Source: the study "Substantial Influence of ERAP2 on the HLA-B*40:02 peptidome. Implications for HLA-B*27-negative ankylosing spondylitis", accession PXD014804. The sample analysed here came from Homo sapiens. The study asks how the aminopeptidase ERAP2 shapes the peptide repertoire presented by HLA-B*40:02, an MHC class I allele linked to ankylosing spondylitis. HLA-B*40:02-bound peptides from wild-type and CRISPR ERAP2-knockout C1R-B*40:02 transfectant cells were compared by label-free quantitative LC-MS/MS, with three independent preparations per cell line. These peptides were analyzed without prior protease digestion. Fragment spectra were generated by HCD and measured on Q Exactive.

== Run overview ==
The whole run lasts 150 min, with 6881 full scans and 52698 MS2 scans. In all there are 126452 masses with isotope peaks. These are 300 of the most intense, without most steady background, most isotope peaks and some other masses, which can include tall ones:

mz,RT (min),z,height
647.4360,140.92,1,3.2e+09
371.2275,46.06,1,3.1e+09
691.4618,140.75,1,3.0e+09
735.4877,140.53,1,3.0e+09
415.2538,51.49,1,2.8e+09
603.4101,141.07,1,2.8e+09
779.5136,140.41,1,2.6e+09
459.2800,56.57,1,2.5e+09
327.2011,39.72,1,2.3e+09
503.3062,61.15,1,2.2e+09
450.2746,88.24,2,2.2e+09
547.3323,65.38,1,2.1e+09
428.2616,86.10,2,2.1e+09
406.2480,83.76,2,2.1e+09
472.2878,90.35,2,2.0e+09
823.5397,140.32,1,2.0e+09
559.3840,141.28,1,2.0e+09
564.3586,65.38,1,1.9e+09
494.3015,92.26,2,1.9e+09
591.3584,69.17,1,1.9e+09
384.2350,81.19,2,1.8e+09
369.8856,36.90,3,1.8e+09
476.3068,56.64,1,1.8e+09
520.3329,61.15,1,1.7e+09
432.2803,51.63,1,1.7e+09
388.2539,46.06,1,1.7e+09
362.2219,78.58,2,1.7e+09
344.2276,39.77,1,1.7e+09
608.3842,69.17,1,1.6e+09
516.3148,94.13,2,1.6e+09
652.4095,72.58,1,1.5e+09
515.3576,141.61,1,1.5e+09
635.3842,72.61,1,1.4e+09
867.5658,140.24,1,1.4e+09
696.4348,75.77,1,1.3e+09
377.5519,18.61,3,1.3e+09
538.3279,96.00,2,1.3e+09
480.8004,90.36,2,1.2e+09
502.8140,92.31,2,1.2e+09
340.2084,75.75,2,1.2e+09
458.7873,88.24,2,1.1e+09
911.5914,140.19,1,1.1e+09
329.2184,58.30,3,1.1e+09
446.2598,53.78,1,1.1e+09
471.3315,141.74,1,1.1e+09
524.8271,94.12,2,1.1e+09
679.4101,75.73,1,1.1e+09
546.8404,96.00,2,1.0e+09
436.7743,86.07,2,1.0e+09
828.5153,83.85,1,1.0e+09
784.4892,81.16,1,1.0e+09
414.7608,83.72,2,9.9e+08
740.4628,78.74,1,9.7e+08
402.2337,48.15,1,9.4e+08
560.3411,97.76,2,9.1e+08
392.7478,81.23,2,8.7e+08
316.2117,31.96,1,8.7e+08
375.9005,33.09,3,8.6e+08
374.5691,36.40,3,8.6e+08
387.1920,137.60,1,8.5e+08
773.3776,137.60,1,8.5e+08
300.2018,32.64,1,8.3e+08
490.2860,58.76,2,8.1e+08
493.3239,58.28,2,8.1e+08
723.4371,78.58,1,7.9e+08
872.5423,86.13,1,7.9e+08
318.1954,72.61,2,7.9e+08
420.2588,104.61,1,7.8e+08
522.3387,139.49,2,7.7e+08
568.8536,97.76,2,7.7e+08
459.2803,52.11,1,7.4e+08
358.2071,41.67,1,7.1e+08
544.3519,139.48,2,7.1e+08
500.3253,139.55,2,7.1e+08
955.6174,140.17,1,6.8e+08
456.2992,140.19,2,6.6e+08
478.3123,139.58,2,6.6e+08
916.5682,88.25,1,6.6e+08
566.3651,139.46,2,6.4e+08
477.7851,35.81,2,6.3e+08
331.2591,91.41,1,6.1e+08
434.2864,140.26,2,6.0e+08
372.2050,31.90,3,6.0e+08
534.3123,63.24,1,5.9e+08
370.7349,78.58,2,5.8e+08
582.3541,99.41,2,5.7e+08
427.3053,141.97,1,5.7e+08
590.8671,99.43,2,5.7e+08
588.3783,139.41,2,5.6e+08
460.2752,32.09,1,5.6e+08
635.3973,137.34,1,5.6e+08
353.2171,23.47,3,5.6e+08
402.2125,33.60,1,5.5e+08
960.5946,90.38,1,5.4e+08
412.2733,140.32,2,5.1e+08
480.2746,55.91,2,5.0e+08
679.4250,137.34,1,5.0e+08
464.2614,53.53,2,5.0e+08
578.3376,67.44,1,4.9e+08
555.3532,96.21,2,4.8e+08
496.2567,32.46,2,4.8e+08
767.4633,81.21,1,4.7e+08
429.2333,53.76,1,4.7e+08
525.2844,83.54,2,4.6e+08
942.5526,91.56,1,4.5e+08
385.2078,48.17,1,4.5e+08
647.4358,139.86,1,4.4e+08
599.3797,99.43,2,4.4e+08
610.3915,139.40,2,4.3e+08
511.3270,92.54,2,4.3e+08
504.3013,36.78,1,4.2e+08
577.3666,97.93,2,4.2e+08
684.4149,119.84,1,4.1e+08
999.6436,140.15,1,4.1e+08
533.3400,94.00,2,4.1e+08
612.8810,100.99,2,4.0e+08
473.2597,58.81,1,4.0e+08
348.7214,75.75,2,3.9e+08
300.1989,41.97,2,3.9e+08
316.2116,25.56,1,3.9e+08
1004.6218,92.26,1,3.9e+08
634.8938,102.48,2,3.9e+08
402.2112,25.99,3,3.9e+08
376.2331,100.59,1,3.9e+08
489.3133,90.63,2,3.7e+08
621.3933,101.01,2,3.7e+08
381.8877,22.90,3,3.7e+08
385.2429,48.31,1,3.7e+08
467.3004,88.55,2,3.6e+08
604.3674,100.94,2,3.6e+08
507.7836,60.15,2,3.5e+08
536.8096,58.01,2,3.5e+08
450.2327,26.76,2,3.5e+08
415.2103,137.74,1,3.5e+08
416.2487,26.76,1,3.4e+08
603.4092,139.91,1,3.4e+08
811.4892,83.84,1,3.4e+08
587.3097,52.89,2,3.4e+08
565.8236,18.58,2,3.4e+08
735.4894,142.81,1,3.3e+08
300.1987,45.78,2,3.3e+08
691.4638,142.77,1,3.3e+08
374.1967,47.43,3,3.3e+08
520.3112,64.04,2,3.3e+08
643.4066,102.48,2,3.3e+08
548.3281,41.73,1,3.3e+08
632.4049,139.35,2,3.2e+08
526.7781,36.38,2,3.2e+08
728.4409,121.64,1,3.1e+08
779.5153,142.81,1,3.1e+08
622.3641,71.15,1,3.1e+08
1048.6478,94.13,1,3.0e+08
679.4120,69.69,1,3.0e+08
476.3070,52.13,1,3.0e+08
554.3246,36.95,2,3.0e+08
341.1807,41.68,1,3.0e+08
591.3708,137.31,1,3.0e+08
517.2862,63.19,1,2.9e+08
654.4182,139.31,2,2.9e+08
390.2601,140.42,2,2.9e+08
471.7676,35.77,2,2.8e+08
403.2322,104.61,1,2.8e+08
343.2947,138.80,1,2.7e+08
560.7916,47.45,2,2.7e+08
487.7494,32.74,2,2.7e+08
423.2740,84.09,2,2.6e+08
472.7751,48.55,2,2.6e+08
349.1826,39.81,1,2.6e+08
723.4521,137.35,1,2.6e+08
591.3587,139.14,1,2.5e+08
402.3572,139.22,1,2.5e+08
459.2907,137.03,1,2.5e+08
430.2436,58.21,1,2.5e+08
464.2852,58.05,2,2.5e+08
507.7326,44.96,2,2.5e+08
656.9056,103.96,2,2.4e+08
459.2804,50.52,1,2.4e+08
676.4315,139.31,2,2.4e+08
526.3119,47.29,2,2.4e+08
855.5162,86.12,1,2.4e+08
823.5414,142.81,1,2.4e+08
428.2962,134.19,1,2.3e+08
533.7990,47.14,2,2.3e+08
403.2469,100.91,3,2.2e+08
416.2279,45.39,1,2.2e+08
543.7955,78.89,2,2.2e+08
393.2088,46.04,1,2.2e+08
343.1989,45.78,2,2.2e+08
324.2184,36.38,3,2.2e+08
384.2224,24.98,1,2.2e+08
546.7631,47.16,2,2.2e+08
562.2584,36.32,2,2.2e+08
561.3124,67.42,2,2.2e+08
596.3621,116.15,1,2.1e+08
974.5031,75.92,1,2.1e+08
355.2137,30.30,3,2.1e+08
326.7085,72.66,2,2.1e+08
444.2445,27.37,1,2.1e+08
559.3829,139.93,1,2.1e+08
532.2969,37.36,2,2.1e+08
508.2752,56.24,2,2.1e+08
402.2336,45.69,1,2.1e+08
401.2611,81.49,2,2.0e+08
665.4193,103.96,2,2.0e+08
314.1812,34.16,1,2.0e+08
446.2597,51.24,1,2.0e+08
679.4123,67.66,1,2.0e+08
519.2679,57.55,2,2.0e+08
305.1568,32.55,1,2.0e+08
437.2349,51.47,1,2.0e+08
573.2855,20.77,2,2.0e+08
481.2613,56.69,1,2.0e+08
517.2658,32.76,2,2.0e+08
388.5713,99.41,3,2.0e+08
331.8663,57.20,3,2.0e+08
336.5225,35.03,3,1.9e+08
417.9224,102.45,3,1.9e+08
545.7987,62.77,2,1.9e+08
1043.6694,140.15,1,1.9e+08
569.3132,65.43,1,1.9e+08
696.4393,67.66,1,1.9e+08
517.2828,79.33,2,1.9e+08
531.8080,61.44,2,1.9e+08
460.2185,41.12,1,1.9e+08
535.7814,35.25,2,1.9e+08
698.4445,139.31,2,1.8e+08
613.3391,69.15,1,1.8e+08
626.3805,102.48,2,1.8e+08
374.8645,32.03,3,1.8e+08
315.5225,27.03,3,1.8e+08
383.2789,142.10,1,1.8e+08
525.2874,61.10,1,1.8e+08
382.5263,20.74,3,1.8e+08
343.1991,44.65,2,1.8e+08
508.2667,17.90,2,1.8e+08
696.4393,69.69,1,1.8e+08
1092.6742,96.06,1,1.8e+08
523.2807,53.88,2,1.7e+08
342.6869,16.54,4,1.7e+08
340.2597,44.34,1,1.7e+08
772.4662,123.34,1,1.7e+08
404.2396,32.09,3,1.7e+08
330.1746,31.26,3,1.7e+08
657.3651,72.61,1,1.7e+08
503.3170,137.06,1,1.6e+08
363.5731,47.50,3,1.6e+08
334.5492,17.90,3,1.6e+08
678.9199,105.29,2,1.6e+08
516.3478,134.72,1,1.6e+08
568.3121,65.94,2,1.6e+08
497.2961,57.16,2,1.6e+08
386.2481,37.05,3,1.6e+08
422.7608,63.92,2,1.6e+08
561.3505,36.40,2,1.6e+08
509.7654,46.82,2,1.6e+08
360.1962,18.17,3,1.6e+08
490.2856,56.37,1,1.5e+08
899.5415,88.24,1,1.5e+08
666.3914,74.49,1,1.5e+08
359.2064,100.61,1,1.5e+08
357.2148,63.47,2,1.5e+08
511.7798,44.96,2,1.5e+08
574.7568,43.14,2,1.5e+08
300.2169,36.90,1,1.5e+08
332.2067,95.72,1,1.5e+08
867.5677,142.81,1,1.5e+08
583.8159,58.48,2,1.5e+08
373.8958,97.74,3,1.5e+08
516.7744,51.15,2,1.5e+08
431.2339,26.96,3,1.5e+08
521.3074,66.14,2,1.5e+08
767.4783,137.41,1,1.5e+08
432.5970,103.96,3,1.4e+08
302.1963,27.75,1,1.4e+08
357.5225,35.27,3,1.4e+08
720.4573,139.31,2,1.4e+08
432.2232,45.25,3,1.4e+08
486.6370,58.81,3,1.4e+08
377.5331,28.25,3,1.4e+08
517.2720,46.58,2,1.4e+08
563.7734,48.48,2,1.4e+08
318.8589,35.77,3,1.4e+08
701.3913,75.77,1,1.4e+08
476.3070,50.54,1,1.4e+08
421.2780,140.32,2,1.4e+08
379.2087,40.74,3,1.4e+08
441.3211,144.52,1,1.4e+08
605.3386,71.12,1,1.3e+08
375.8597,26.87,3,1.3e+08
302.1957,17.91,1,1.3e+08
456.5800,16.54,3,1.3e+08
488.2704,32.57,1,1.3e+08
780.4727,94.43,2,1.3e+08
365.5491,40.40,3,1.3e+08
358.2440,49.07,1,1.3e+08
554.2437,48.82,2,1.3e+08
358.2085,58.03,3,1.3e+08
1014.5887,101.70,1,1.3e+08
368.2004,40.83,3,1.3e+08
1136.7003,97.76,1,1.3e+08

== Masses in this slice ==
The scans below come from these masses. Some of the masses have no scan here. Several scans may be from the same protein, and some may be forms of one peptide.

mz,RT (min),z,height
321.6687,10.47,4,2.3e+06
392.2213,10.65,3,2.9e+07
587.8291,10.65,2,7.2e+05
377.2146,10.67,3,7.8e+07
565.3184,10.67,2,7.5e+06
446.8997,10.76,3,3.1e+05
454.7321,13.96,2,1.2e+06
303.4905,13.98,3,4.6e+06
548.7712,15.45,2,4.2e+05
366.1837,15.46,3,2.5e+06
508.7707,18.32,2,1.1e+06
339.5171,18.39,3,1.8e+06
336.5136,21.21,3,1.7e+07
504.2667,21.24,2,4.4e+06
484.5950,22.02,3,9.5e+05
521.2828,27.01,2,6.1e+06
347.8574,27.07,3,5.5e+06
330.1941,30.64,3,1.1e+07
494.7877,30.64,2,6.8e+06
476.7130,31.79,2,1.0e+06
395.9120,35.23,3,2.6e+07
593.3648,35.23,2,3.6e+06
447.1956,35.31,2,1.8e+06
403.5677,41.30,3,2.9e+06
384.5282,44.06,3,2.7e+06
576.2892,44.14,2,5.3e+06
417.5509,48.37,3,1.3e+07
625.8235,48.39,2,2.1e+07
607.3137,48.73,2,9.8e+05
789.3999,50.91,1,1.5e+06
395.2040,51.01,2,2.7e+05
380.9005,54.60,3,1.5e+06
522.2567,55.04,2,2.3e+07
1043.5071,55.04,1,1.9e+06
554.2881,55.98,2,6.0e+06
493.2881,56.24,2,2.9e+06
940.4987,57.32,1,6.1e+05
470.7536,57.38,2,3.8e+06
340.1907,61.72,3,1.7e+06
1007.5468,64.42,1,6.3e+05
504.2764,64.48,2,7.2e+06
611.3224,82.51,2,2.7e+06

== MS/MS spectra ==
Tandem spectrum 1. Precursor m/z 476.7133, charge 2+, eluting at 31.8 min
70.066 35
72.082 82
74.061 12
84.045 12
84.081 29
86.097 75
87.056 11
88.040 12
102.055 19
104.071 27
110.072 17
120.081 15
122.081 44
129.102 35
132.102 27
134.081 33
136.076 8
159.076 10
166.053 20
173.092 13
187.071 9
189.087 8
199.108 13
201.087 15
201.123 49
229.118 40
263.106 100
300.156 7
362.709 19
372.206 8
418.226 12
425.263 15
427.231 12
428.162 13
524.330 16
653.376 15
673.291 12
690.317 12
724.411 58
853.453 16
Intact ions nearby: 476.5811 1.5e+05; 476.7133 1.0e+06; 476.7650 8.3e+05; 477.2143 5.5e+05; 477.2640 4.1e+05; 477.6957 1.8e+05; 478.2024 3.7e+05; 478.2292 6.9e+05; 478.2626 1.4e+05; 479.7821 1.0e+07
Candidate sequences:
1. NDKQGFPM[+15.9949], probability 0.30
Fragment matches: 263.106 -> y2; 70.066 -> imm P; 84.081 -> imm K-NH3; 166.053 -> y1; 102.055 -> y1-CH4SO; 120.081 -> imm F; 199.108 -> y2-CH4SO; 673.291 -> b6-NH3; 690.317 -> b6; 84.045 -> imm Q-NH3; 88.040 -> imm D; 87.056 -> a1
Probably co-isolated: VEAEVHRL, charge 2, m/z 476.76; its peaks: 132.102 -> y1; 229.118 -> b2; 300.156 -> b3; 425.263 -> y3; 524.330 -> y4; 653.376 -> y5; 724.411 -> y6; 853.453 -> y7

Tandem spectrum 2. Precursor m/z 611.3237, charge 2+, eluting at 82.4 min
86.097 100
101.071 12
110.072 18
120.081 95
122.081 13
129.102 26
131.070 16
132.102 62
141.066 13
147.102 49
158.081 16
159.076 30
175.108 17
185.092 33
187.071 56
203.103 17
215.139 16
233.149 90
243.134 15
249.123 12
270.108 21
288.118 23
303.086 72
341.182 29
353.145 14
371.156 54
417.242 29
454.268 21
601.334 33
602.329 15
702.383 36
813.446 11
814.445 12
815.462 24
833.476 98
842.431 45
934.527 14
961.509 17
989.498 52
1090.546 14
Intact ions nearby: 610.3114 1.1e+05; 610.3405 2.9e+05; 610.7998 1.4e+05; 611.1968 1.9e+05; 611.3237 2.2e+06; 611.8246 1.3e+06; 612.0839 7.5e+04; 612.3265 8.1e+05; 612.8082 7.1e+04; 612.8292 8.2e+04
Candidate sequences:
1. GETTPDKLFTL, probability 0.99
Fragment matches: 86.097 -> imm L/I; 833.476 -> y7; 120.081 -> imm F; 233.149 -> y2; 132.102 -> y1; 187.071 -> b2; 371.156 -> b4-H2O; 989.498 -> b9; 842.431 -> b8; 702.383 -> int(PDKLFT); 601.334 -> int(PDKLF); 185.092 -> int(TT-H2O); 159.076 -> a2; 417.242 -> y7²⁺; 341.182 -> int(PDK); 815.462 -> y7-H2O; 288.118 -> b3; 454.268 -> int(PDKL); 270.108 -> b3-H2O; 203.103 -> int(TT); 175.108 -> int(TT-CO); 215.139 -> y2-H2O; 1090.546 -> b10; 934.527 -> y8; 249.123 -> int(FT)

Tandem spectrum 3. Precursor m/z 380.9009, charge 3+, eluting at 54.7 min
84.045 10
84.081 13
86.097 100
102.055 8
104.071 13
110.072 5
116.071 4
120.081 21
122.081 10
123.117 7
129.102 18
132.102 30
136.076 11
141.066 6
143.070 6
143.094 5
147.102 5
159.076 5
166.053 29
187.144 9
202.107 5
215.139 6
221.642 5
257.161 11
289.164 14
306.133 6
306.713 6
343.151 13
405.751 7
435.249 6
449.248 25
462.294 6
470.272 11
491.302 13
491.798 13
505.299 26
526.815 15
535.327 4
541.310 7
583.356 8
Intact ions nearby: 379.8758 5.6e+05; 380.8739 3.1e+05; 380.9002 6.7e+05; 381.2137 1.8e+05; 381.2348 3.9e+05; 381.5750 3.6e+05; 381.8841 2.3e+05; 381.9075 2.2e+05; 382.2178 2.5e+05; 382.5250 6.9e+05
Candidate sequences:
1. AERLAIRAQL, probability 0.99
Fragment matches: 86.097 -> imm L/I; 132.102 -> y1; 505.299 -> b9²⁺; 526.815 -> y9-NH3²⁺; 470.272 -> b4; 84.045 -> imm E-H2O; 583.356 -> y5-NH3; 102.055 -> imm E; 541.310 -> b5; 405.751 -> b7²⁺; 462.294 -> y8-NH3²⁺; 535.327 -> y9²⁺

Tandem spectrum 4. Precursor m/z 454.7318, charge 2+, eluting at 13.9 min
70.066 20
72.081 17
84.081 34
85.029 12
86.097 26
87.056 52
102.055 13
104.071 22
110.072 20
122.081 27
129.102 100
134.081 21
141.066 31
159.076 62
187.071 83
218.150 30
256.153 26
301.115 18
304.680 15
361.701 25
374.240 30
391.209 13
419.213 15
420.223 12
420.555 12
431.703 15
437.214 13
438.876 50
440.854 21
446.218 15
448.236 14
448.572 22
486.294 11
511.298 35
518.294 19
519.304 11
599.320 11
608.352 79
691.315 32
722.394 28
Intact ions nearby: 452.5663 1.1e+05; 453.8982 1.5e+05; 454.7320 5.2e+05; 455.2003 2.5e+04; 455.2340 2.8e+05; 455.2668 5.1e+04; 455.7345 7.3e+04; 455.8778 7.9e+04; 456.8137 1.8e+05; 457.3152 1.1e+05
Candidate sequences:
1. GENPHGVKA, probability 0.99
Fragment matches: 187.071 -> b2; 608.352 -> y6; 159.076 -> a2; 87.056 -> imm N; 511.298 -> y5; 84.081 -> imm K-NH3; 691.315 -> b7; 218.150 -> y2; 374.240 -> y4; 722.394 -> y7; 256.153 -> y5²⁺; 361.701 -> y7²⁺; 70.066 -> imm P; 110.072 -> imm H; 301.115 -> b3; 72.081 -> imm V; 446.218 -> p-NH3²⁺; 304.680 -> y6²⁺; 391.209 -> int(PHGV); 102.055 -> imm E; 519.304 -> int(PHGVK)

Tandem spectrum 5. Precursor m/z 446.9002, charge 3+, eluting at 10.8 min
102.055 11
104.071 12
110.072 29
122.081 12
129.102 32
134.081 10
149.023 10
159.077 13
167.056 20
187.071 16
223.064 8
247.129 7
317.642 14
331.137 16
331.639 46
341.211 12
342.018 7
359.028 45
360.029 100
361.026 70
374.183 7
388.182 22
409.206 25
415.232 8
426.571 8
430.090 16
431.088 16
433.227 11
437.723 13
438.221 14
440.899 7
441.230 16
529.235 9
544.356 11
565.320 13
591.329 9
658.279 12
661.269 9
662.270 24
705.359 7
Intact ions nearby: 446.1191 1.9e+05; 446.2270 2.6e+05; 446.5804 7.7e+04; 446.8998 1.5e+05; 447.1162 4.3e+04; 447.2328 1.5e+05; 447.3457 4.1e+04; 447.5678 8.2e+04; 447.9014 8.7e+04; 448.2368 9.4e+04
Candidate sequences:
1. RENEEHKRQL, probability 0.90
Fragment matches: 110.072 -> imm H; 441.230 -> p-NH3³⁺; 341.211 -> y5²⁺; 658.279 -> b5; 102.055 -> imm E; 544.356 -> y4; 529.235 -> b4; 440.899 -> p-H2O³⁺

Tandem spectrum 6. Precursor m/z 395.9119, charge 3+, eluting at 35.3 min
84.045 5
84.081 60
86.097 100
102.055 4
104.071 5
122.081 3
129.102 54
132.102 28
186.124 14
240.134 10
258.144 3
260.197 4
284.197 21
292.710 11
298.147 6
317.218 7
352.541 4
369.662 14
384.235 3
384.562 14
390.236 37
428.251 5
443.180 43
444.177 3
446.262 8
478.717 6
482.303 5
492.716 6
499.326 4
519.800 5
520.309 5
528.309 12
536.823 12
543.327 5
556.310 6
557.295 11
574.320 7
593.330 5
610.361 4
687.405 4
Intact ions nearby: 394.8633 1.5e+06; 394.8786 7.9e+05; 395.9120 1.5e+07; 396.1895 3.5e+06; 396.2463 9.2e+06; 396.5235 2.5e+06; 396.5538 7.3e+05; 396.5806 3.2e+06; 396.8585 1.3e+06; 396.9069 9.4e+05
Candidate sequences:
1. KEKLIQEGKL, probability 0.99
Fragment matches: 86.097 -> imm L/I; 84.081 -> imm K-NH3; 390.236 -> p-NH3³⁺; 132.102 -> y1; 186.124 -> int(GK); 557.295 -> y5-NH3; 240.134 -> b2-H2O; 446.262 -> y4; 574.320 -> y5; 317.218 -> y3; 556.310 -> y5-H2O; 84.045 -> imm E-H2O; 428.251 -> y4-H2O; 520.309 -> y9-H2O²⁺; 482.303 -> b4-NH3; 260.197 -> y2; 499.326 -> b4; 687.405 -> y6; 102.055 -> imm E; 258.144 -> b2

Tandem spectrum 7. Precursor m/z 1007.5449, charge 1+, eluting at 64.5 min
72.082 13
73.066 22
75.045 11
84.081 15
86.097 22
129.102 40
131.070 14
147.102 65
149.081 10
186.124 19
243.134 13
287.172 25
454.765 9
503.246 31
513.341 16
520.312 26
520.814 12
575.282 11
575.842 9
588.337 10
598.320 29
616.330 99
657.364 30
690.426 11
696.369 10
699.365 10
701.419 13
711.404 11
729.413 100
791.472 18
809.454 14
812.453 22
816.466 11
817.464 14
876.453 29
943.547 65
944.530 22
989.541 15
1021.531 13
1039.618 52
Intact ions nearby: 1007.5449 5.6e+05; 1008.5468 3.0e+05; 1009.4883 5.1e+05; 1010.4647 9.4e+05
Candidate sequences:
1. SETGKLIM[+15.9949]L, probability 0.99
Fragment matches: 729.413 -> b7; 616.330 -> b6; 943.547 -> p-CH4SO; 503.246 -> b5; 598.320 -> b6-H2O; 876.453 -> b8; 287.172 -> int(TGK); 812.453 -> b8-CH4SO; 86.097 -> imm L/I; 791.472 -> y7; 989.541 -> p-H2O; 84.081 -> imm K-NH3; 701.419 -> a7; 690.426 -> y6; 711.404 -> b7-H2O; 588.337 -> a6

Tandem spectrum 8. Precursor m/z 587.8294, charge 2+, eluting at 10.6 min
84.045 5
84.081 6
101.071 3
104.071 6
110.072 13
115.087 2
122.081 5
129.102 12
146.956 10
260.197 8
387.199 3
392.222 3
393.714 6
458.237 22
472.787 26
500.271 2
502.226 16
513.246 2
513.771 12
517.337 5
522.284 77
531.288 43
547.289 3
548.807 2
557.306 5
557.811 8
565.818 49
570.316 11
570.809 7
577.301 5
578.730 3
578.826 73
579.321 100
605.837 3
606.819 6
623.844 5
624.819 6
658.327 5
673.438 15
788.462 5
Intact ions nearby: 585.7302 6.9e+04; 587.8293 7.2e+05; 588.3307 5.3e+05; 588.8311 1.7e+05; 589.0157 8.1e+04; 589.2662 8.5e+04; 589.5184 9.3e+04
Candidate sequences:
1. TERDRKEKL, probability 0.99
Fragment matches: 579.321 -> p-NH3²⁺; 522.284 -> b8²⁺; 578.826 -> p-H2O²⁺; 472.787 -> y7²⁺; 458.237 -> b7²⁺; 502.226 -> b4; 673.438 -> y5; 513.771 -> b8-NH3²⁺; 260.197 -> y2; 393.714 -> b6²⁺; 84.081 -> imm K-NH3; 517.337 -> y4; 658.327 -> b5; 84.045 -> imm E-H2O; 788.462 -> y6; 387.199 -> b3

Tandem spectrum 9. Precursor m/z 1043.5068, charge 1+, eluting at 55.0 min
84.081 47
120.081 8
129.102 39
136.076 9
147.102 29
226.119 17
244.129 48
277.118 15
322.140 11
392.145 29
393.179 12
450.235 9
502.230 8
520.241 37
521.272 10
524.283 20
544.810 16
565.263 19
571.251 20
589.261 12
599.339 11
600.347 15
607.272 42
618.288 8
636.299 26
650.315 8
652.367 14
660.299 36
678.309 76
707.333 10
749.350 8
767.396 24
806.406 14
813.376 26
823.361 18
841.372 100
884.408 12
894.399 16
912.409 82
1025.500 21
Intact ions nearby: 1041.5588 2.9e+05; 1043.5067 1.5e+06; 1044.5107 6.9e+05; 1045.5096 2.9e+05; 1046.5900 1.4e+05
Candidate sequences:
1. FEDKSAYAL, probability 0.99
Fragment matches: 841.372 -> b7; 912.409 -> b8; 678.309 -> b6; 244.129 -> int(DK); 84.081 -> imm K-NH3; 607.272 -> b5; 520.241 -> b4; 660.299 -> b6-H2O; 392.145 -> b3; 813.376 -> a7; 767.396 -> y7; 1025.500 -> p-H2O; 823.361 -> b7-H2O; 894.399 -> b8-H2O; 277.118 -> b2; 652.367 -> y6; 393.179 -> int(SAYA); 589.261 -> b5-H2O; 322.140 -> int(SAY); 136.076 -> imm Y; 450.235 -> int(KSAY); 120.081 -> imm F; 650.315 -> a6; 502.230 -> b4-H2O

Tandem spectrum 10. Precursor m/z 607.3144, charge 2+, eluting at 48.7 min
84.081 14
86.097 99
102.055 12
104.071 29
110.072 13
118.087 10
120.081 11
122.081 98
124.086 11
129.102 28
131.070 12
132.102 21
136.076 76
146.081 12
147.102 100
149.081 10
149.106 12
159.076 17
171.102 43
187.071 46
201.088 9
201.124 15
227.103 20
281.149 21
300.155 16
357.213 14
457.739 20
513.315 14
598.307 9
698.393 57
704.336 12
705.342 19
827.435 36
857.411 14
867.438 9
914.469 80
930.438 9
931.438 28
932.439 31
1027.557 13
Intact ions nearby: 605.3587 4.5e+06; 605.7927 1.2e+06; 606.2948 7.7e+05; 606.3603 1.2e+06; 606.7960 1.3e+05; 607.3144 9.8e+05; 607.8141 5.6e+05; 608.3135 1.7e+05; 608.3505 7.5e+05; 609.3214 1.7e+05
Candidate sequences:
1. GELSEGQRPQL, probability 0.99
Fragment matches: 86.097 -> imm L/I; 914.469 -> y8; 698.393 -> y6; 187.071 -> b2; 827.435 -> y7; 132.102 -> y1; 457.739 -> y8²⁺; 159.076 -> a2; 300.155 -> b3; 201.124 -> int(LS); 357.213 -> y3; 857.411 -> b8; 513.315 -> y4; 1027.557 -> y9; 102.055 -> imm E; 598.307 -> p-H2O²⁺

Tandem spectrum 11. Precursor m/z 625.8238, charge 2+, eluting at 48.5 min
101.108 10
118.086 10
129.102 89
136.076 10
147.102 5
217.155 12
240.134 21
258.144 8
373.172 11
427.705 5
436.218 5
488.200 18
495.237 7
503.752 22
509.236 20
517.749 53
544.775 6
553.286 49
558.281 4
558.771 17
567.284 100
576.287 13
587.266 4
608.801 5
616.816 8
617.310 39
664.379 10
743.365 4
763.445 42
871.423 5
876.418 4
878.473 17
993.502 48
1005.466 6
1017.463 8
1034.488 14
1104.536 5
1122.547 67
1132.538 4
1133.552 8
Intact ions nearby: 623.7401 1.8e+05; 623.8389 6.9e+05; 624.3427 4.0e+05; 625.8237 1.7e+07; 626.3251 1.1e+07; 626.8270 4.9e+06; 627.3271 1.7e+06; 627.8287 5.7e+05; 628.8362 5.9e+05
Candidate sequences:
1. KEDDVRQYVV, probability 0.99
Fragment matches: 567.284 -> b9²⁺; 1122.547 -> y9; 517.749 -> b8²⁺; 993.502 -> y8; 763.445 -> y6; 617.310 -> p-NH3²⁺; 240.134 -> b2-H2O; 509.236 -> b8-NH3²⁺; 488.200 -> b4; 558.771 -> b9-NH3²⁺; 878.473 -> y7; 1034.488 -> b8; 217.155 -> y2; 373.172 -> b3; 664.379 -> y5; 101.108 -> a1; 118.086 -> y1; 136.076 -> imm Y; 616.816 -> p-H2O²⁺; 1133.552 -> b9; 1017.463 -> b8-NH3; 258.144 -> b2; 436.218 -> b7²⁺; 427.705 -> b7-NH3²⁺; 1104.536 -> y9-H2O; 871.423 -> b7; 587.266 -> b5; 743.365 -> b6; 558.281 -> b9-H2O²⁺

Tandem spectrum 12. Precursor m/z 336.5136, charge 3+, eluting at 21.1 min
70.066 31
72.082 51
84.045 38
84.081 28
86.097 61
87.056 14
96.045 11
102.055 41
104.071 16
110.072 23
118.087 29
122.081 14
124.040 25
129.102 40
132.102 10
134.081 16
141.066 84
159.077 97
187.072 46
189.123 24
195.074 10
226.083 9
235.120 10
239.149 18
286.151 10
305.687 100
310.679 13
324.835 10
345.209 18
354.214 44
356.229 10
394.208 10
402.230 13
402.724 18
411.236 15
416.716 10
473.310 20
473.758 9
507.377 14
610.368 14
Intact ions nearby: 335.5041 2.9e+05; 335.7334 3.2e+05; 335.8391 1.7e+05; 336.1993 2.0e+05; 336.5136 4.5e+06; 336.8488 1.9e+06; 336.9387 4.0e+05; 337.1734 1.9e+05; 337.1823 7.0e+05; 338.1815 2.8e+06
Against scan 4, the neutral mass is about 99.07 Da heavier. Recurring here: that scan's b2. Moved by the same mass, divided by the ion's charge: that scan's y4 to 473.310 (y5 here), y5 to 610.368 (y6 here), y5²⁺ to 305.687 (y6²⁺ here), y6²⁺ to 354.214 (y7²⁺ here), y7²⁺ to 411.236 (y8²⁺ here).
Candidate sequences:
1. GENPHGVKAV, probability 0.99
Fragment matches: 305.687 -> y6²⁺; 159.077 -> a2; 72.082 -> imm V; 187.072 -> b2; 354.214 -> y7²⁺; 102.055 -> imm E; 84.045 -> imm E-H2O; 70.066 -> imm P; 118.087 -> y1; 84.081 -> imm K-NH3; 189.123 -> y2; 110.072 -> imm H; 473.310 -> y5; 402.724 -> y8-NH3²⁺; 411.236 -> y8²⁺; 87.056 -> imm N; 610.368 -> y6; 235.120 -> int(PH); 356.229 -> int(GVKA)

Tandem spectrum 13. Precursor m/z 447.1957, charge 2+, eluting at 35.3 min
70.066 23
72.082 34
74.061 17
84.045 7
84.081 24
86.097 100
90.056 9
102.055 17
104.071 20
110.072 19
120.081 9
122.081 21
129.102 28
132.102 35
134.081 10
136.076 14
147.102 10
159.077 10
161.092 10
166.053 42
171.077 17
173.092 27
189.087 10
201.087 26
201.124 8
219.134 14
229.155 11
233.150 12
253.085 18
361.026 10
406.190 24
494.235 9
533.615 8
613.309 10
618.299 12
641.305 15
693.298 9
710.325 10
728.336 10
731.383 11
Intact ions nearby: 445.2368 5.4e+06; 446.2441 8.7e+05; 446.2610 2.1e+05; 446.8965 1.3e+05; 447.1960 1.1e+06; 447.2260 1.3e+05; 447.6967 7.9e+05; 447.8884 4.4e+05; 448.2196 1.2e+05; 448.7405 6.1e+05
Candidate sequences:
1. AEVHGFSM[+15.9949], probability 0.99
Fragment matches: 166.053 -> y1; 72.082 -> imm V; 173.092 -> a2; 201.087 -> b2; 110.072 -> imm H; 253.085 -> y2; 102.055 -> imm E; 641.305 -> b6; 710.325 -> b7-H2O; 613.309 -> a6; 189.087 -> y2-CH4SO; 728.336 -> b7; 693.298 -> y6; 494.235 -> b5; 120.081 -> imm F; 84.045 -> imm E-H2O

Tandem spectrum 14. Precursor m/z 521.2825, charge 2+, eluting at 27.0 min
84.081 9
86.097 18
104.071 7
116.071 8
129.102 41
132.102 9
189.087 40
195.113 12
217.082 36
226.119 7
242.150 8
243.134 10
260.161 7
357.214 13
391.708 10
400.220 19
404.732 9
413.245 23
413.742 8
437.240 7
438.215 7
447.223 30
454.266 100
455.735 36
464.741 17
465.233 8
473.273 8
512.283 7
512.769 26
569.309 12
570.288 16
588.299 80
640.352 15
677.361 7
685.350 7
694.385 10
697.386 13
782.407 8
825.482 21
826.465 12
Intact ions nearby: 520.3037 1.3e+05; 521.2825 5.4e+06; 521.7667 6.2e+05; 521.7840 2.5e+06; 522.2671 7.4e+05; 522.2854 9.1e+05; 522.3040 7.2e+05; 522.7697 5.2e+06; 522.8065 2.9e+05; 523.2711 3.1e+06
Candidate sequences:
1. SEKKDPPQL, probability 0.99
Fragment matches: 454.266 -> y4; 588.299 -> b5; 189.087 -> a2; 455.735 -> b8²⁺; 217.082 -> b2; 447.223 -> b8-NH3²⁺; 512.769 -> p-NH3²⁺; 413.245 -> y7²⁺; 825.482 -> y7; 86.097 -> imm L/I; 570.288 -> b5-H2O; 697.386 -> y6; 357.214 -> y3; 195.113 -> int(PP); 391.708 -> b7²⁺; 243.134 -> y2-NH3; 132.102 -> y1; 84.081 -> imm K-NH3; 404.732 -> y7-NH3²⁺; 782.407 -> b7; 242.150 -> y2-H2O; 473.273 -> b4; 685.350 -> b6; 437.240 -> y4-NH3; 260.161 -> y2; 226.119 -> int(PQ)

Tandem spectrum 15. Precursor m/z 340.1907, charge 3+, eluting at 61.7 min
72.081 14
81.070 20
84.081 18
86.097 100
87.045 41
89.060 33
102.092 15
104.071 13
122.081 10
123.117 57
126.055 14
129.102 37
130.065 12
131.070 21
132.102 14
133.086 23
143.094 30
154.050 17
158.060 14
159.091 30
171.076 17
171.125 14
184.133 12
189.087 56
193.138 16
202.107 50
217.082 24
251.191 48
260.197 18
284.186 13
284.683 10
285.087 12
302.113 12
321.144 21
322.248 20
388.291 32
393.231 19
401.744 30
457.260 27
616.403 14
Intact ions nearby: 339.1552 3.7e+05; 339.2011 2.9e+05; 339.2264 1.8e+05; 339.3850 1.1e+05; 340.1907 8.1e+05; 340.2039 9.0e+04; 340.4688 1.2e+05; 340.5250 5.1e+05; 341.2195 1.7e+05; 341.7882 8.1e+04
Candidate sequences:
1. SEWDIKKL, probability 0.99
Fragment matches: 86.097 -> imm L/I; 189.087 -> a2; 251.191 -> y4²⁺; 388.291 -> y3; 159.091 -> imm W; 401.744 -> y6²⁺; 457.260 -> y7-H2O²⁺; 217.082 -> b2; 393.231 -> y6-NH3²⁺; 260.197 -> y2; 84.081 -> imm K-NH3; 616.403 -> y5; 132.102 -> y1; 302.113 -> int(WD)

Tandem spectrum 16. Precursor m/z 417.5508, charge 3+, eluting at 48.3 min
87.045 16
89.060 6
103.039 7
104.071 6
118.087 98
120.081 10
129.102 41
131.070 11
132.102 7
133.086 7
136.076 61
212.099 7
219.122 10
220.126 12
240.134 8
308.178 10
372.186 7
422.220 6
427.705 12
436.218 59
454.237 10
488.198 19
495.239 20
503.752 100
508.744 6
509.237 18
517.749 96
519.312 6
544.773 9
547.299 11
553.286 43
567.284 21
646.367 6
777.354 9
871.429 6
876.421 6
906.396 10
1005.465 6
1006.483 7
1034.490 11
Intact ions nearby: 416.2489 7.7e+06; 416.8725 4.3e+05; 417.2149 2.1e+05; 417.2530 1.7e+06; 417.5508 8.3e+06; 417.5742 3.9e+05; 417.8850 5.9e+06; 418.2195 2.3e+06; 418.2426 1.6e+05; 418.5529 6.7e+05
The same neutral mass as scan 11, in a different charge state and at about the same time. The peaks in common include that scan's b4, b7, b7²⁺, b8, b8²⁺, b9²⁺ and y1.
Candidate sequences:
1. KEDDVRQYVV, probability 0.99
Fragment matches: 118.087 -> y1; 517.749 -> b8²⁺; 136.076 -> imm Y; 436.218 -> b7²⁺; 567.284 -> b9²⁺; 488.198 -> b4; 509.237 -> b8-NH3²⁺; 427.705 -> b7-NH3²⁺; 1034.490 -> b8; 547.299 -> int(VRQY); 240.134 -> b2-H2O; 372.186 -> b6²⁺; 508.744 -> b8-H2O²⁺; 871.429 -> b7

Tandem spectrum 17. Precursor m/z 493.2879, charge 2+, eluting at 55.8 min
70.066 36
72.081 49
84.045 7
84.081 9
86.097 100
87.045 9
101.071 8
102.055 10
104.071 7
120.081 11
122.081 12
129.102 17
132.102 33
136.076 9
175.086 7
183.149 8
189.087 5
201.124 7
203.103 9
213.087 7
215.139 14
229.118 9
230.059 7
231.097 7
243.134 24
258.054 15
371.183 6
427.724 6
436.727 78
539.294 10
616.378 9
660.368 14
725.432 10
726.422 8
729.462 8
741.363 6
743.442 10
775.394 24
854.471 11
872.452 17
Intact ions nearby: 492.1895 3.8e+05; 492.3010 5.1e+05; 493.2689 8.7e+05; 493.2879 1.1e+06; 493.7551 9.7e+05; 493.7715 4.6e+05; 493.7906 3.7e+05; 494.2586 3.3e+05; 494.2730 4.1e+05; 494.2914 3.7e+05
Candidate sequences:
1. LEQRVVEL, probability 0.70
Fragment matches: 86.097 -> imm L/I; 72.081 -> imm V; 132.102 -> y1; 243.134 -> b2; 215.139 -> a2; 854.471 -> b7; 743.442 -> y6; 725.432 -> b6; 102.055 -> imm E; 101.071 -> imm Q; 84.045 -> imm E-H2O

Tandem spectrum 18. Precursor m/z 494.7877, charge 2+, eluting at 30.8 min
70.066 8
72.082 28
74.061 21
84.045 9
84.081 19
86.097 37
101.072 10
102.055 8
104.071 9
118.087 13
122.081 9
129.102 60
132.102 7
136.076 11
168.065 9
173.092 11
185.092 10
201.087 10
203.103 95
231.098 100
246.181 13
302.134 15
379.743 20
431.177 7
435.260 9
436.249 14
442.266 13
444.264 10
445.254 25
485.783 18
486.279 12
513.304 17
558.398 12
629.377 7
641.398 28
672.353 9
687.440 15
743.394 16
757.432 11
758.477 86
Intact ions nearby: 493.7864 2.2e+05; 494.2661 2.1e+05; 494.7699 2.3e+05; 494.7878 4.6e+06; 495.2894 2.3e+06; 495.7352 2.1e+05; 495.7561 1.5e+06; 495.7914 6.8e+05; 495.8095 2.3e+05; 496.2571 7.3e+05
Candidate sequences:
1. TEAEKIAKV, probability 0.99
Fragment matches: 231.098 -> b2; 203.103 -> a2; 758.477 -> y7; 86.097 -> imm L/I; 72.082 -> imm V; 74.061 -> a1; 379.743 -> y7²⁺; 84.081 -> imm K-NH3; 485.783 -> p-H2O²⁺; 743.394 -> b7; 302.134 -> b3; 687.440 -> y6; 436.249 -> b8²⁺; 442.266 -> int(AEKI); 246.181 -> y2; 118.087 -> y1; 486.279 -> p-NH3²⁺; 558.398 -> y5; 173.092 -> int(EA-CO); 201.087 -> int(EA); 444.264 -> y8²⁺; 84.045 -> imm E-H2O; 672.353 -> b6; 435.260 -> y8-H2O²⁺; 102.055 -> imm E; 431.177 -> b4

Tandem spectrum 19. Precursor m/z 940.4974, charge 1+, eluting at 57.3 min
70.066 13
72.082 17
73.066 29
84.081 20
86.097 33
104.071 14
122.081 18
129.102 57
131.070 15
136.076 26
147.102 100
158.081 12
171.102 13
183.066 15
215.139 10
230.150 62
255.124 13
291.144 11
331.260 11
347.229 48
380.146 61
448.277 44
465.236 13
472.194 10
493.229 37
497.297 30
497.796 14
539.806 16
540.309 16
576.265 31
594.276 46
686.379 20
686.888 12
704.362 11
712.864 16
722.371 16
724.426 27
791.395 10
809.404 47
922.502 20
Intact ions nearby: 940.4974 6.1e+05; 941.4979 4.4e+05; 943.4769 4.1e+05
Candidate sequences:
1. TDYLTKSL, probability 0.99
Fragment matches: 230.150 -> int(TK); 380.146 -> b3; 347.229 -> y3; 809.404 -> b7; 594.276 -> b5; 448.277 -> y4; 493.229 -> b4; 86.097 -> imm L/I; 576.265 -> b5-H2O; 724.426 -> y6; 136.076 -> imm Y; 84.081 -> imm K-NH3; 722.371 -> b6; 465.236 -> a4; 704.362 -> b6-H2O; 791.395 -> b7-H2O; 215.139 -> int(LT)

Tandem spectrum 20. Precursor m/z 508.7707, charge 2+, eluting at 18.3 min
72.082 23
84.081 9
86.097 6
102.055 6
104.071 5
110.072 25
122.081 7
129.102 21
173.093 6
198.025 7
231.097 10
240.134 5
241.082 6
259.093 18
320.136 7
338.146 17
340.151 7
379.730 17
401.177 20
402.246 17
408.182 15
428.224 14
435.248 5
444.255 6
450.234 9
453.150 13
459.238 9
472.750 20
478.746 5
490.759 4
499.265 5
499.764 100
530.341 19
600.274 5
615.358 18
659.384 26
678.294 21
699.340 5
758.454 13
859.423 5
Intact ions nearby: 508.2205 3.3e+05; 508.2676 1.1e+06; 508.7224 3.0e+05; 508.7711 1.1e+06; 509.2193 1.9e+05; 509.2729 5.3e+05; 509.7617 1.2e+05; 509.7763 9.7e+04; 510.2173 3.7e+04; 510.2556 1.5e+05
Candidate sequences:
1. EEVEKGRAV, probability 0.99
Fragment matches: 499.764 -> p-H2O²⁺; 659.384 -> y6; 72.082 -> imm V; 530.341 -> y5; 259.093 -> b2; 402.246 -> y4; 379.730 -> y7²⁺; 758.454 -> y7; 231.097 -> a2; 84.081 -> imm K-NH3; 450.234 -> b8²⁺; 340.151 -> b3-H2O; 444.255 -> y8²⁺; 102.055 -> a1; 241.082 -> b2-H2O; 435.248 -> y8-H2O²⁺

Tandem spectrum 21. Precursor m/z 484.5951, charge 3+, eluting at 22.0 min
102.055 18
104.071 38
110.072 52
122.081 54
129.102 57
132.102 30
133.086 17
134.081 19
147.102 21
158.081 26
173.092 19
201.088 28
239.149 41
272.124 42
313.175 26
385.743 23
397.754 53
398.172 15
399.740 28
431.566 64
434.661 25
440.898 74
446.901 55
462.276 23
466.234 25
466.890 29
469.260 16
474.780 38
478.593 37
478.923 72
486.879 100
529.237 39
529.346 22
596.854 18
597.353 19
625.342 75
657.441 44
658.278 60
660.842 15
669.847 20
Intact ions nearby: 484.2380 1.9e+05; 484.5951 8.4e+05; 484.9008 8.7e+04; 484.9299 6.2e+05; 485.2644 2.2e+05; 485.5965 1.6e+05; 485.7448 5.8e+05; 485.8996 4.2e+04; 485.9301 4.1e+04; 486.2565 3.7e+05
Compared with scan 5, the neutral mass is about 113.08 Da heavier. Recurring here: scan 5's b4 and b5. Moved by the same mass, divided by the ion's charge: scan 5's y4 to 657.441 (y5 here), y5²⁺ to 397.754 (y6²⁺ here).
Candidate sequences:
1. RENEEHKRQLL, probability 0.99
Fragment matches: 478.923 -> p-NH3³⁺; 658.278 -> b5; 397.754 -> y6²⁺; 110.072 -> imm H; 657.441 -> y5; 529.237 -> b4; 478.593 -> p-H2O³⁺; 132.102 -> y1; 462.276 -> y7²⁺; 529.346 -> y4; 102.055 -> imm E; 660.842 -> b10²⁺; 398.172 -> b6²⁺

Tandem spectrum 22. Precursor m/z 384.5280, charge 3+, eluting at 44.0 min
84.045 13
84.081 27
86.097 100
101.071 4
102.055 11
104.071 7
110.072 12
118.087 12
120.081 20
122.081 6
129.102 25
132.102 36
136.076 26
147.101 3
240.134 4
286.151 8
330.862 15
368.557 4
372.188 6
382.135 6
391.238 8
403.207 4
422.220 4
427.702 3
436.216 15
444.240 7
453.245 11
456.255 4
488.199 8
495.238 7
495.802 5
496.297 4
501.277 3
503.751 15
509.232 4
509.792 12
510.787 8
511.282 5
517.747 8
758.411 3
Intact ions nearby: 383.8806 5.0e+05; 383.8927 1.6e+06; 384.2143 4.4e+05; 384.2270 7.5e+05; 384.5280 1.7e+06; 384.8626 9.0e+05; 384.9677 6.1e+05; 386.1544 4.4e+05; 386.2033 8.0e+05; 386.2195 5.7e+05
Compared with scan 16, this peptide measures about 99.07 Da lighter. The peaks in common include scan 16's b4, b6²⁺, b7²⁺, b8²⁺ and y1.
Candidate sequences:
1. KEDDVRQYV, probability 0.99
Fragment matches: 84.081 -> imm K-NH3; 136.076 -> imm Y; 436.216 -> b7²⁺; 84.045 -> imm E-H2O; 118.087 -> y1; 102.055 -> imm E; 488.199 -> b4; 517.747 -> b8²⁺; 372.188 -> b6²⁺; 101.071 -> imm Q; 240.134 -> b2-H2O; 509.232 -> b8-NH3²⁺; 427.702 -> b7-NH3²⁺

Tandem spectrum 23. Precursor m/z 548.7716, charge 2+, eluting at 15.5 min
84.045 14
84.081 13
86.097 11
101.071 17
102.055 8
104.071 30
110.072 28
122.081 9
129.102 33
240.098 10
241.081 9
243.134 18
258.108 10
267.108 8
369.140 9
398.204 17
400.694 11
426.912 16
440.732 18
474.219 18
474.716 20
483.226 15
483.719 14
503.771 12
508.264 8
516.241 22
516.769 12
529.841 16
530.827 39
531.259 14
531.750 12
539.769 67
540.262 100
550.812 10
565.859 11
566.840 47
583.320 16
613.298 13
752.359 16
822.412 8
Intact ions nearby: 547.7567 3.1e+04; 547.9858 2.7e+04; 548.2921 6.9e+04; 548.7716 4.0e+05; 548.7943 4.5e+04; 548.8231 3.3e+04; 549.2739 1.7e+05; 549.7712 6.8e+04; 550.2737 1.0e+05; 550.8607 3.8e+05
Candidate sequences:
1. QEQQGKHEL, probability 0.99
Fragment matches: 540.262 -> p-NH3²⁺; 539.769 -> p-H2O²⁺; 110.072 -> imm H; 474.716 -> b8-NH3²⁺; 474.219 -> b8-H2O²⁺; 243.134 -> y2-H2O; 101.071 -> a1; 398.204 -> y3; 583.320 -> y5; 483.226 -> b8²⁺; 84.045 -> imm E-H2O; 84.081 -> imm K-NH3; 86.097 -> imm L/I; 258.108 -> b2; 240.098 -> b2-H2O; 241.081 -> b2-NH3; 369.140 -> b3-NH3; 822.412 -> y7-NH3; 267.108 -> int(HE); 102.055 -> imm E

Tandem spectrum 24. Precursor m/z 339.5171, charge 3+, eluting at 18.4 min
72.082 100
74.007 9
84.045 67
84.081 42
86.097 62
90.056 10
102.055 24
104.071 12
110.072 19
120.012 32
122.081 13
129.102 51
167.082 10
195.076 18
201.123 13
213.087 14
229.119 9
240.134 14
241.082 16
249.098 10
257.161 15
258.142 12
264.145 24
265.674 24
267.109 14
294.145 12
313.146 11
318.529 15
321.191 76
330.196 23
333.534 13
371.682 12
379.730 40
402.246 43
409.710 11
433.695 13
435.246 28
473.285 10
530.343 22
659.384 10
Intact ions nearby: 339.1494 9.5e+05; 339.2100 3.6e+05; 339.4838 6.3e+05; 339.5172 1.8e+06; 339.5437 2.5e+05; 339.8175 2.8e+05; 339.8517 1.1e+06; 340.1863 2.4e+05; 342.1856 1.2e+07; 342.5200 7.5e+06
The same neutral mass as scan 20, at another charge and at about the same time. Shared peaks include scan 20's y4, y5, y6 and y7²⁺.
Candidate sequences:
1. EEVEKGRAV, probability 0.99
Fragment matches: 72.082 -> imm V; 321.191 -> y6-H2O²⁺; 84.045 -> imm E-H2O; 402.246 -> y4; 84.081 -> imm K-NH3; 379.730 -> y7²⁺; 435.246 -> y8-H2O²⁺; 265.674 -> y5²⁺; 102.055 -> a1; 330.196 -> y6²⁺; 530.343 -> y5; 241.082 -> b2-H2O; 257.161 -> y5-NH3²⁺; 201.123 -> int(EV-CO); 659.384 -> y6; 229.119 -> int(EV)

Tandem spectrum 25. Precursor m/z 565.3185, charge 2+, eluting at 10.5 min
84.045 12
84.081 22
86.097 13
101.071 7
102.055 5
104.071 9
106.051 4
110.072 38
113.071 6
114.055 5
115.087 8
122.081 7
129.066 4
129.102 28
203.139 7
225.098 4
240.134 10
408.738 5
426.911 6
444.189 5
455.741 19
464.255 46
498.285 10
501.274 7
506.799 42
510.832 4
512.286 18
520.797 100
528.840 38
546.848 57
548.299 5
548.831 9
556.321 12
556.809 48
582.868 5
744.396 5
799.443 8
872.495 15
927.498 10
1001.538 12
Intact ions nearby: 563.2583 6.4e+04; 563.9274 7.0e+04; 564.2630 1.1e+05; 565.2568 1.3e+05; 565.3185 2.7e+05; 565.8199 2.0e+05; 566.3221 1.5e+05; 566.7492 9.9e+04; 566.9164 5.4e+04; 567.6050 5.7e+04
Candidate sequences:
1. KEKRQEQIA, probability 0.99
Fragment matches: 520.797 -> b8²⁺; 556.809 -> p-NH3²⁺; 464.255 -> b7²⁺; 84.081 -> imm K-NH3; 455.741 -> b7-NH3²⁺; 512.286 -> b8-NH3²⁺; 872.495 -> y7; 86.097 -> imm L/I; 84.045 -> imm E-H2O; 1001.538 -> y8; 240.134 -> b2-H2O; 927.498 -> b7; 799.443 -> b6; 203.139 -> y2; 501.274 -> y8²⁺; 101.071 -> imm Q; 102.055 -> imm E; 744.396 -> y6

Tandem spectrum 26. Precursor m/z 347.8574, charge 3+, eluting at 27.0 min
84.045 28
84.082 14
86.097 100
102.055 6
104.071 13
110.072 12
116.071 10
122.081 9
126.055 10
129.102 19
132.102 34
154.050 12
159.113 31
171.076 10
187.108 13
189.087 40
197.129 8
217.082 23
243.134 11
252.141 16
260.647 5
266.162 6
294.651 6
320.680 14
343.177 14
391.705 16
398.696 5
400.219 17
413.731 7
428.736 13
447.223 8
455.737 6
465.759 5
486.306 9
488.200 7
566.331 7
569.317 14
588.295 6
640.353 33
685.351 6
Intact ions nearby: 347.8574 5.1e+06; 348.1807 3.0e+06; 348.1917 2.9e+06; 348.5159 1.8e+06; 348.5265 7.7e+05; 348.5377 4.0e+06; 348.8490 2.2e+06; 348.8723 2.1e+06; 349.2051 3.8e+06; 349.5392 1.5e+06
Same neutral mass as scan 14, at another charge and at about the same time. Shared peaks include that scan's b2, b5, b6, b7²⁺, b8²⁺ and y1.
Candidate sequences:
1. SEKKDPPQL, probability 0.98
Fragment matches: 86.097 -> imm L/I; 189.087 -> a2; 132.102 -> y1; 84.045 -> imm E-H2O; 217.082 -> b2; 391.705 -> b7²⁺; 84.082 -> imm K-NH3; 343.177 -> b6²⁺; 243.134 -> y2-NH3; 447.223 -> b8-NH3²⁺; 588.295 -> b5; 102.055 -> imm E; 455.737 -> b8²⁺; 685.351 -> b6; 294.651 -> b5²⁺

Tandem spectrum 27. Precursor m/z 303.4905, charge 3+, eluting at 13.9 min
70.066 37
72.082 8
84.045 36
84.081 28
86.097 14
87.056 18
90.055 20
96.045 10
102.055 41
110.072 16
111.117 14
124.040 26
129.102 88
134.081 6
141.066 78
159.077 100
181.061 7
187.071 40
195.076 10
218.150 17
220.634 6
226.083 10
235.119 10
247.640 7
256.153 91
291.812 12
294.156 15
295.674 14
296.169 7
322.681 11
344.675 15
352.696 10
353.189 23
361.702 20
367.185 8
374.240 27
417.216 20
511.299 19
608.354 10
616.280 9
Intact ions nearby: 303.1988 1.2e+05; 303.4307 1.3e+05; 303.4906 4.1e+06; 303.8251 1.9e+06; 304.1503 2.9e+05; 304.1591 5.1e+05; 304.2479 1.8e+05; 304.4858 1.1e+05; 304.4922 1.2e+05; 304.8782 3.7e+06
The same neutral mass as scan 4, at another charge and at about the same time. The peaks in common include scan 4's b2, y2, y4, y5, y5²⁺, y6 and y7²⁺.
Candidate sequences:
1. GENPHGVKA, probability 0.99
Fragment matches: 159.077 -> a2; 256.153 -> y5²⁺; 102.055 -> imm E; 187.071 -> b2; 70.066 -> imm P; 84.045 -> imm E-H2O; 84.081 -> imm K-NH3; 374.240 -> y4; 353.189 -> y7-NH3²⁺; 361.702 -> y7²⁺; 417.216 -> y8-H2O²⁺; 90.055 -> y1; 511.299 -> y5; 87.056 -> imm N; 218.150 -> y2; 110.072 -> imm H; 294.156 -> int(HGV); 608.354 -> y6; 235.119 -> int(PH); 72.082 -> imm V; 296.169 -> y6-NH3²⁺; 247.640 -> y5-NH3²⁺

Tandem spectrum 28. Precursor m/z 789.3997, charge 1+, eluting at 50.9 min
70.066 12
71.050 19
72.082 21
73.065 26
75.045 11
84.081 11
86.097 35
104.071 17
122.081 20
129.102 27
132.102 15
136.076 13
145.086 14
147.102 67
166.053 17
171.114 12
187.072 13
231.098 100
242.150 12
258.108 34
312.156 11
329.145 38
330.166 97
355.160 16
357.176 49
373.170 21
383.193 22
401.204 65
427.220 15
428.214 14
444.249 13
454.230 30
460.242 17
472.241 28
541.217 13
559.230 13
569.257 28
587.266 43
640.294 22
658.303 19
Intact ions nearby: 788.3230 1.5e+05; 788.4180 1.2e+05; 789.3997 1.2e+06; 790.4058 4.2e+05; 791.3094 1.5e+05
Candidate sequences:
1. TEVAADAL, probability 0.99
Fragment matches: 231.098 -> b2; 330.166 -> b3; 401.204 -> b4; 357.176 -> int(VAAD); 587.266 -> b6; 329.145 -> int(AADA); 86.097 -> imm L/I; 258.108 -> int(AAD); 454.230 -> b5-H2O; 472.241 -> b5; 569.257 -> b6-H2O; 640.294 -> b7-H2O; 383.193 -> b4-H2O; 72.082 -> imm V; 658.303 -> b7; 460.242 -> y5; 132.102 -> y1; 444.249 -> a5; 187.072 -> int(AD); 171.114 -> int(VA); 242.150 -> int(VAA)

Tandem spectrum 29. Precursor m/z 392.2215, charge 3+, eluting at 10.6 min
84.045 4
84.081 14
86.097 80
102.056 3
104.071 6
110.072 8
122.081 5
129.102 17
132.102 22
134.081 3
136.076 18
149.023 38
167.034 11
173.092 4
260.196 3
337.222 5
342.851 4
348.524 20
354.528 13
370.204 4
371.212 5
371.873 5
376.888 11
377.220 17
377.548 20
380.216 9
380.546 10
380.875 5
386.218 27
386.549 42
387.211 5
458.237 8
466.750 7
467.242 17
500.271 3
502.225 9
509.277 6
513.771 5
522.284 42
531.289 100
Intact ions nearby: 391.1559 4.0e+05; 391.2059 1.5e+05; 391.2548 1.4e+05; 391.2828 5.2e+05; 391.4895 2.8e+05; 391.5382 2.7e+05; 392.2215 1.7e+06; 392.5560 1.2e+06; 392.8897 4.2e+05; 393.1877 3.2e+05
The same neutral mass as scan 8, in a different charge state and at about the same time. Recurring here: scan 8's b4, b7²⁺, b8²⁺ and y2.
Candidate sequences:
1. TERDRKEKL, probability 0.85
Fragment matches: 86.097 -> imm L/I; 522.284 -> b8²⁺; 386.549 -> p-NH3³⁺; 386.218 -> p-H2O³⁺; 132.102 -> y1; 84.081 -> imm K-NH3; 502.225 -> b4; 458.237 -> b7²⁺; 513.771 -> b8-NH3²⁺; 337.222 -> y5²⁺; 84.045 -> imm E-H2O; 260.196 -> y2; 102.056 -> imm E

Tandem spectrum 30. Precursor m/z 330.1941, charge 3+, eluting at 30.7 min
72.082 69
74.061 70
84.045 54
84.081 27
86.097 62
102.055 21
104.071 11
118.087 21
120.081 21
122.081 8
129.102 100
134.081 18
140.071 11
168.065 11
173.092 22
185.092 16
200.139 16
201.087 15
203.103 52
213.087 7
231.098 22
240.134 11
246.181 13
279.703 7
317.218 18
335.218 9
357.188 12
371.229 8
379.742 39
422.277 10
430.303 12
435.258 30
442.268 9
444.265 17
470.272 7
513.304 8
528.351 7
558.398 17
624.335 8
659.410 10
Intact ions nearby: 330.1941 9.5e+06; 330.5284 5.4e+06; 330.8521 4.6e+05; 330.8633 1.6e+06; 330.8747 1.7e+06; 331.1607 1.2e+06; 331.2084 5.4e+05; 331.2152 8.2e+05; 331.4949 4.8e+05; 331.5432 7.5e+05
The same neutral mass as scan 18, in a different charge state and at about the same time. Shared peaks include that scan's b2, y1, y2, y5, y7²⁺ and y8²⁺.
Candidate sequences:
1. TEAEKIAKV, probability 0.99
Fragment matches: 74.061 -> a1; 72.082 -> imm V; 86.097 -> imm L/I; 84.045 -> imm E-H2O; 203.103 -> a2; 379.742 -> y7²⁺; 435.258 -> y8-H2O²⁺; 84.081 -> imm K-NH3; 231.098 -> b2; 173.092 -> int(EA-CO); 102.055 -> imm E; 118.087 -> y1; 317.218 -> y3; 558.398 -> y5; 444.265 -> y8²⁺; 200.139 -> int(AK); 201.087 -> int(EA); 246.181 -> y2; 430.303 -> y4; 442.268 -> int(AEKI); 335.218 -> y6-H2O²⁺; 371.229 -> y7-NH3²⁺; 279.703 -> y5²⁺; 213.087 -> b2-H2O

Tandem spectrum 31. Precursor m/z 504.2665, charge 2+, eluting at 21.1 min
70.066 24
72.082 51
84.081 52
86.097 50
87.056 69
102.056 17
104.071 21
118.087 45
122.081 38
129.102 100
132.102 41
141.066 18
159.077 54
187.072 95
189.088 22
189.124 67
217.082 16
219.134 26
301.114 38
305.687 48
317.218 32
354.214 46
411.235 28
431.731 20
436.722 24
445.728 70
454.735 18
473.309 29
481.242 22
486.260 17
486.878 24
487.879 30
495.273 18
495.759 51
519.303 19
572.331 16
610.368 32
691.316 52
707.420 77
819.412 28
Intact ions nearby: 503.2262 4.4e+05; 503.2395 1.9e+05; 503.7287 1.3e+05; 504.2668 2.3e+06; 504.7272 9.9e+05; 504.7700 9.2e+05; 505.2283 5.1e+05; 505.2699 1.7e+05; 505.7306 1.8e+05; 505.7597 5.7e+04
The same neutral mass as scan 12, at another charge and at about the same time. Shared peaks include scan 12's b2, y1, y2, y5, y6, y6²⁺, y7²⁺ and y8²⁺.
Candidate sequences:
1. GENPHGVKAV, probability 0.99
Fragment matches: 187.072 -> b2; 707.420 -> y7; 445.728 -> b9²⁺; 87.056 -> imm N; 189.124 -> y2; 159.077 -> a2; 84.081 -> imm K-NH3; 691.316 -> b7; 495.759 -> p-NH3²⁺; 72.082 -> imm V; 305.687 -> y6²⁺; 354.214 -> y7²⁺; 118.087 -> y1; 301.114 -> b3; 317.218 -> y3; 610.368 -> y6; 473.309 -> y5; 411.235 -> y8²⁺; 819.412 -> b8; 436.722 -> b9-H2O²⁺; 70.066 -> imm P; 519.303 -> int(PHGVK); 102.056 -> imm E

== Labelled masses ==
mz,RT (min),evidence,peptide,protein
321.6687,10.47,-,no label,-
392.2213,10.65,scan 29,TERDRKEKL,NDUFB4
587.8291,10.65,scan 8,TERDRKEKL,NDUFB4
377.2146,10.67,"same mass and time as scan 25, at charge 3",KEKRQEQIA,RPS6
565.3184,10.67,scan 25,KEKRQEQIA,RPS6
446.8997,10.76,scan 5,RENEEHKRQL,TNIK
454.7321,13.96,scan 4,GENPHGVKA,P3H2
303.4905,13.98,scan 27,GENPHGVKA,P3H2
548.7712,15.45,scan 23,QEQQGKHEL,P3H2
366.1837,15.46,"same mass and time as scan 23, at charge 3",QEQQGKHEL,P3H2
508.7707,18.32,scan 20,EEVEKGRAV,AATF
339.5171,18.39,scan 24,EEVEKGRAV,AATF
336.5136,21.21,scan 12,GENPHGVKAV,P3H2
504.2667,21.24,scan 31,GENPHGVKAV,P3H2
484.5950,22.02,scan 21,RENEEHKRQLL,TNIK
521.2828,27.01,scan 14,SEKKDPPQL,KIAA0586
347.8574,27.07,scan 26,SEKKDPPQL,KIAA0586
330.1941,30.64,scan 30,TEAEKIAKV,AKAP11
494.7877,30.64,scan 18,TEAEKIAKV,AKAP11
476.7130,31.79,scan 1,NDKQGFPM[+15.9949] (only a guess),"RPS6, if the peptide is right"
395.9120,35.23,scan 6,KEKLIQEGKL,NDUFB4
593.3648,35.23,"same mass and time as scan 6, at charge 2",KEKLIQEGKL,NDUFB4
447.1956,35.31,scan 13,AEVHGFSM[+15.9949],P3H2
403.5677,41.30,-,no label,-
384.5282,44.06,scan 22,KEDDVRQYV,RPS6
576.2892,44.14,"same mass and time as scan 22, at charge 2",KEDDVRQYV,RPS6
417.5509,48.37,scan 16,KEDDVRQYVV,RPS6
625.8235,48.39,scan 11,KEDDVRQYVV,RPS6
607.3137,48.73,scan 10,GELSEGQRPQL,KIAA0586
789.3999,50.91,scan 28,TEVAADAL,RPS6
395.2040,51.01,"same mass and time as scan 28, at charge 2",TEVAADAL,RPS6
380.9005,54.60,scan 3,AERLAIRAQL,NDUFB4
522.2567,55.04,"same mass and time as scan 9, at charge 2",FEDKSAYAL,ITPA
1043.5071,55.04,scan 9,FEDKSAYAL,ITPA
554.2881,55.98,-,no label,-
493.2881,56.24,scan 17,LEQRVVEL (uncertain),"TRAF1, if the peptide is right"
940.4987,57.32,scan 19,TDYLTKSL,AKAP11
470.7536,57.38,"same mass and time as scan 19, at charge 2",TDYLTKSL,AKAP11
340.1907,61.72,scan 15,SEWDIKKL,AKAP11
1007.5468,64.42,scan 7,SETGKLIM[+15.9949]L,ZNF280C
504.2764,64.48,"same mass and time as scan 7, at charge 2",SETGKLIM[+15.9949]L,ZNF280C
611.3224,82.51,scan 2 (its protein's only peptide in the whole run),GETTPDKLFTL,NDUFV2 (rests on one peptide)

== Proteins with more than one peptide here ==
- Scans 3, 6, 8 and 29: 3 peptides of NADH dehydrogenase [ubiquinone] 1 beta subcomplex subunit 4 (NDUFB4, O95168). These scans cover residues 34-43 and 107-121 of its 129 residues.
- Scans 4, 12, 13, 23, 27 and 31: 4 peptides of Prolyl 3-hydroxylase 2 (P3H2, Q8IVL5). These scans cover residues 420-427, 648-657 and 692-700 of its 708 residues.
- Scans 5 and 21: 2 peptides of TRAF2 and NCK-interacting protein kinase (TNIK, Q9UKE5). These scans cover residues 378-388 of its 1360 residues.
- Scans 10, 14 and 26: 2 peptides of Protein TALPID3 (KIAA0586, Q9BVV6). These scans cover residues 788-796 and 1322-1332 of its 1533 residues.
- Scans 11, 16, 22, 25 and 28: 4 peptides of Small ribosomal subunit protein eS6 (RPS6, P62753). These scans cover residues 34-41, 149-158 and 221-229 of its 249 residues. Scan 1 may belong here too.
- Scans 15, 18, 19 and 30: 3 peptides of A-kinase anchor protein 11 (AKAP11, Q9UKA4). These scans cover residues 904-911, 1113-1120 and 1269-1277 of its 1901 residues.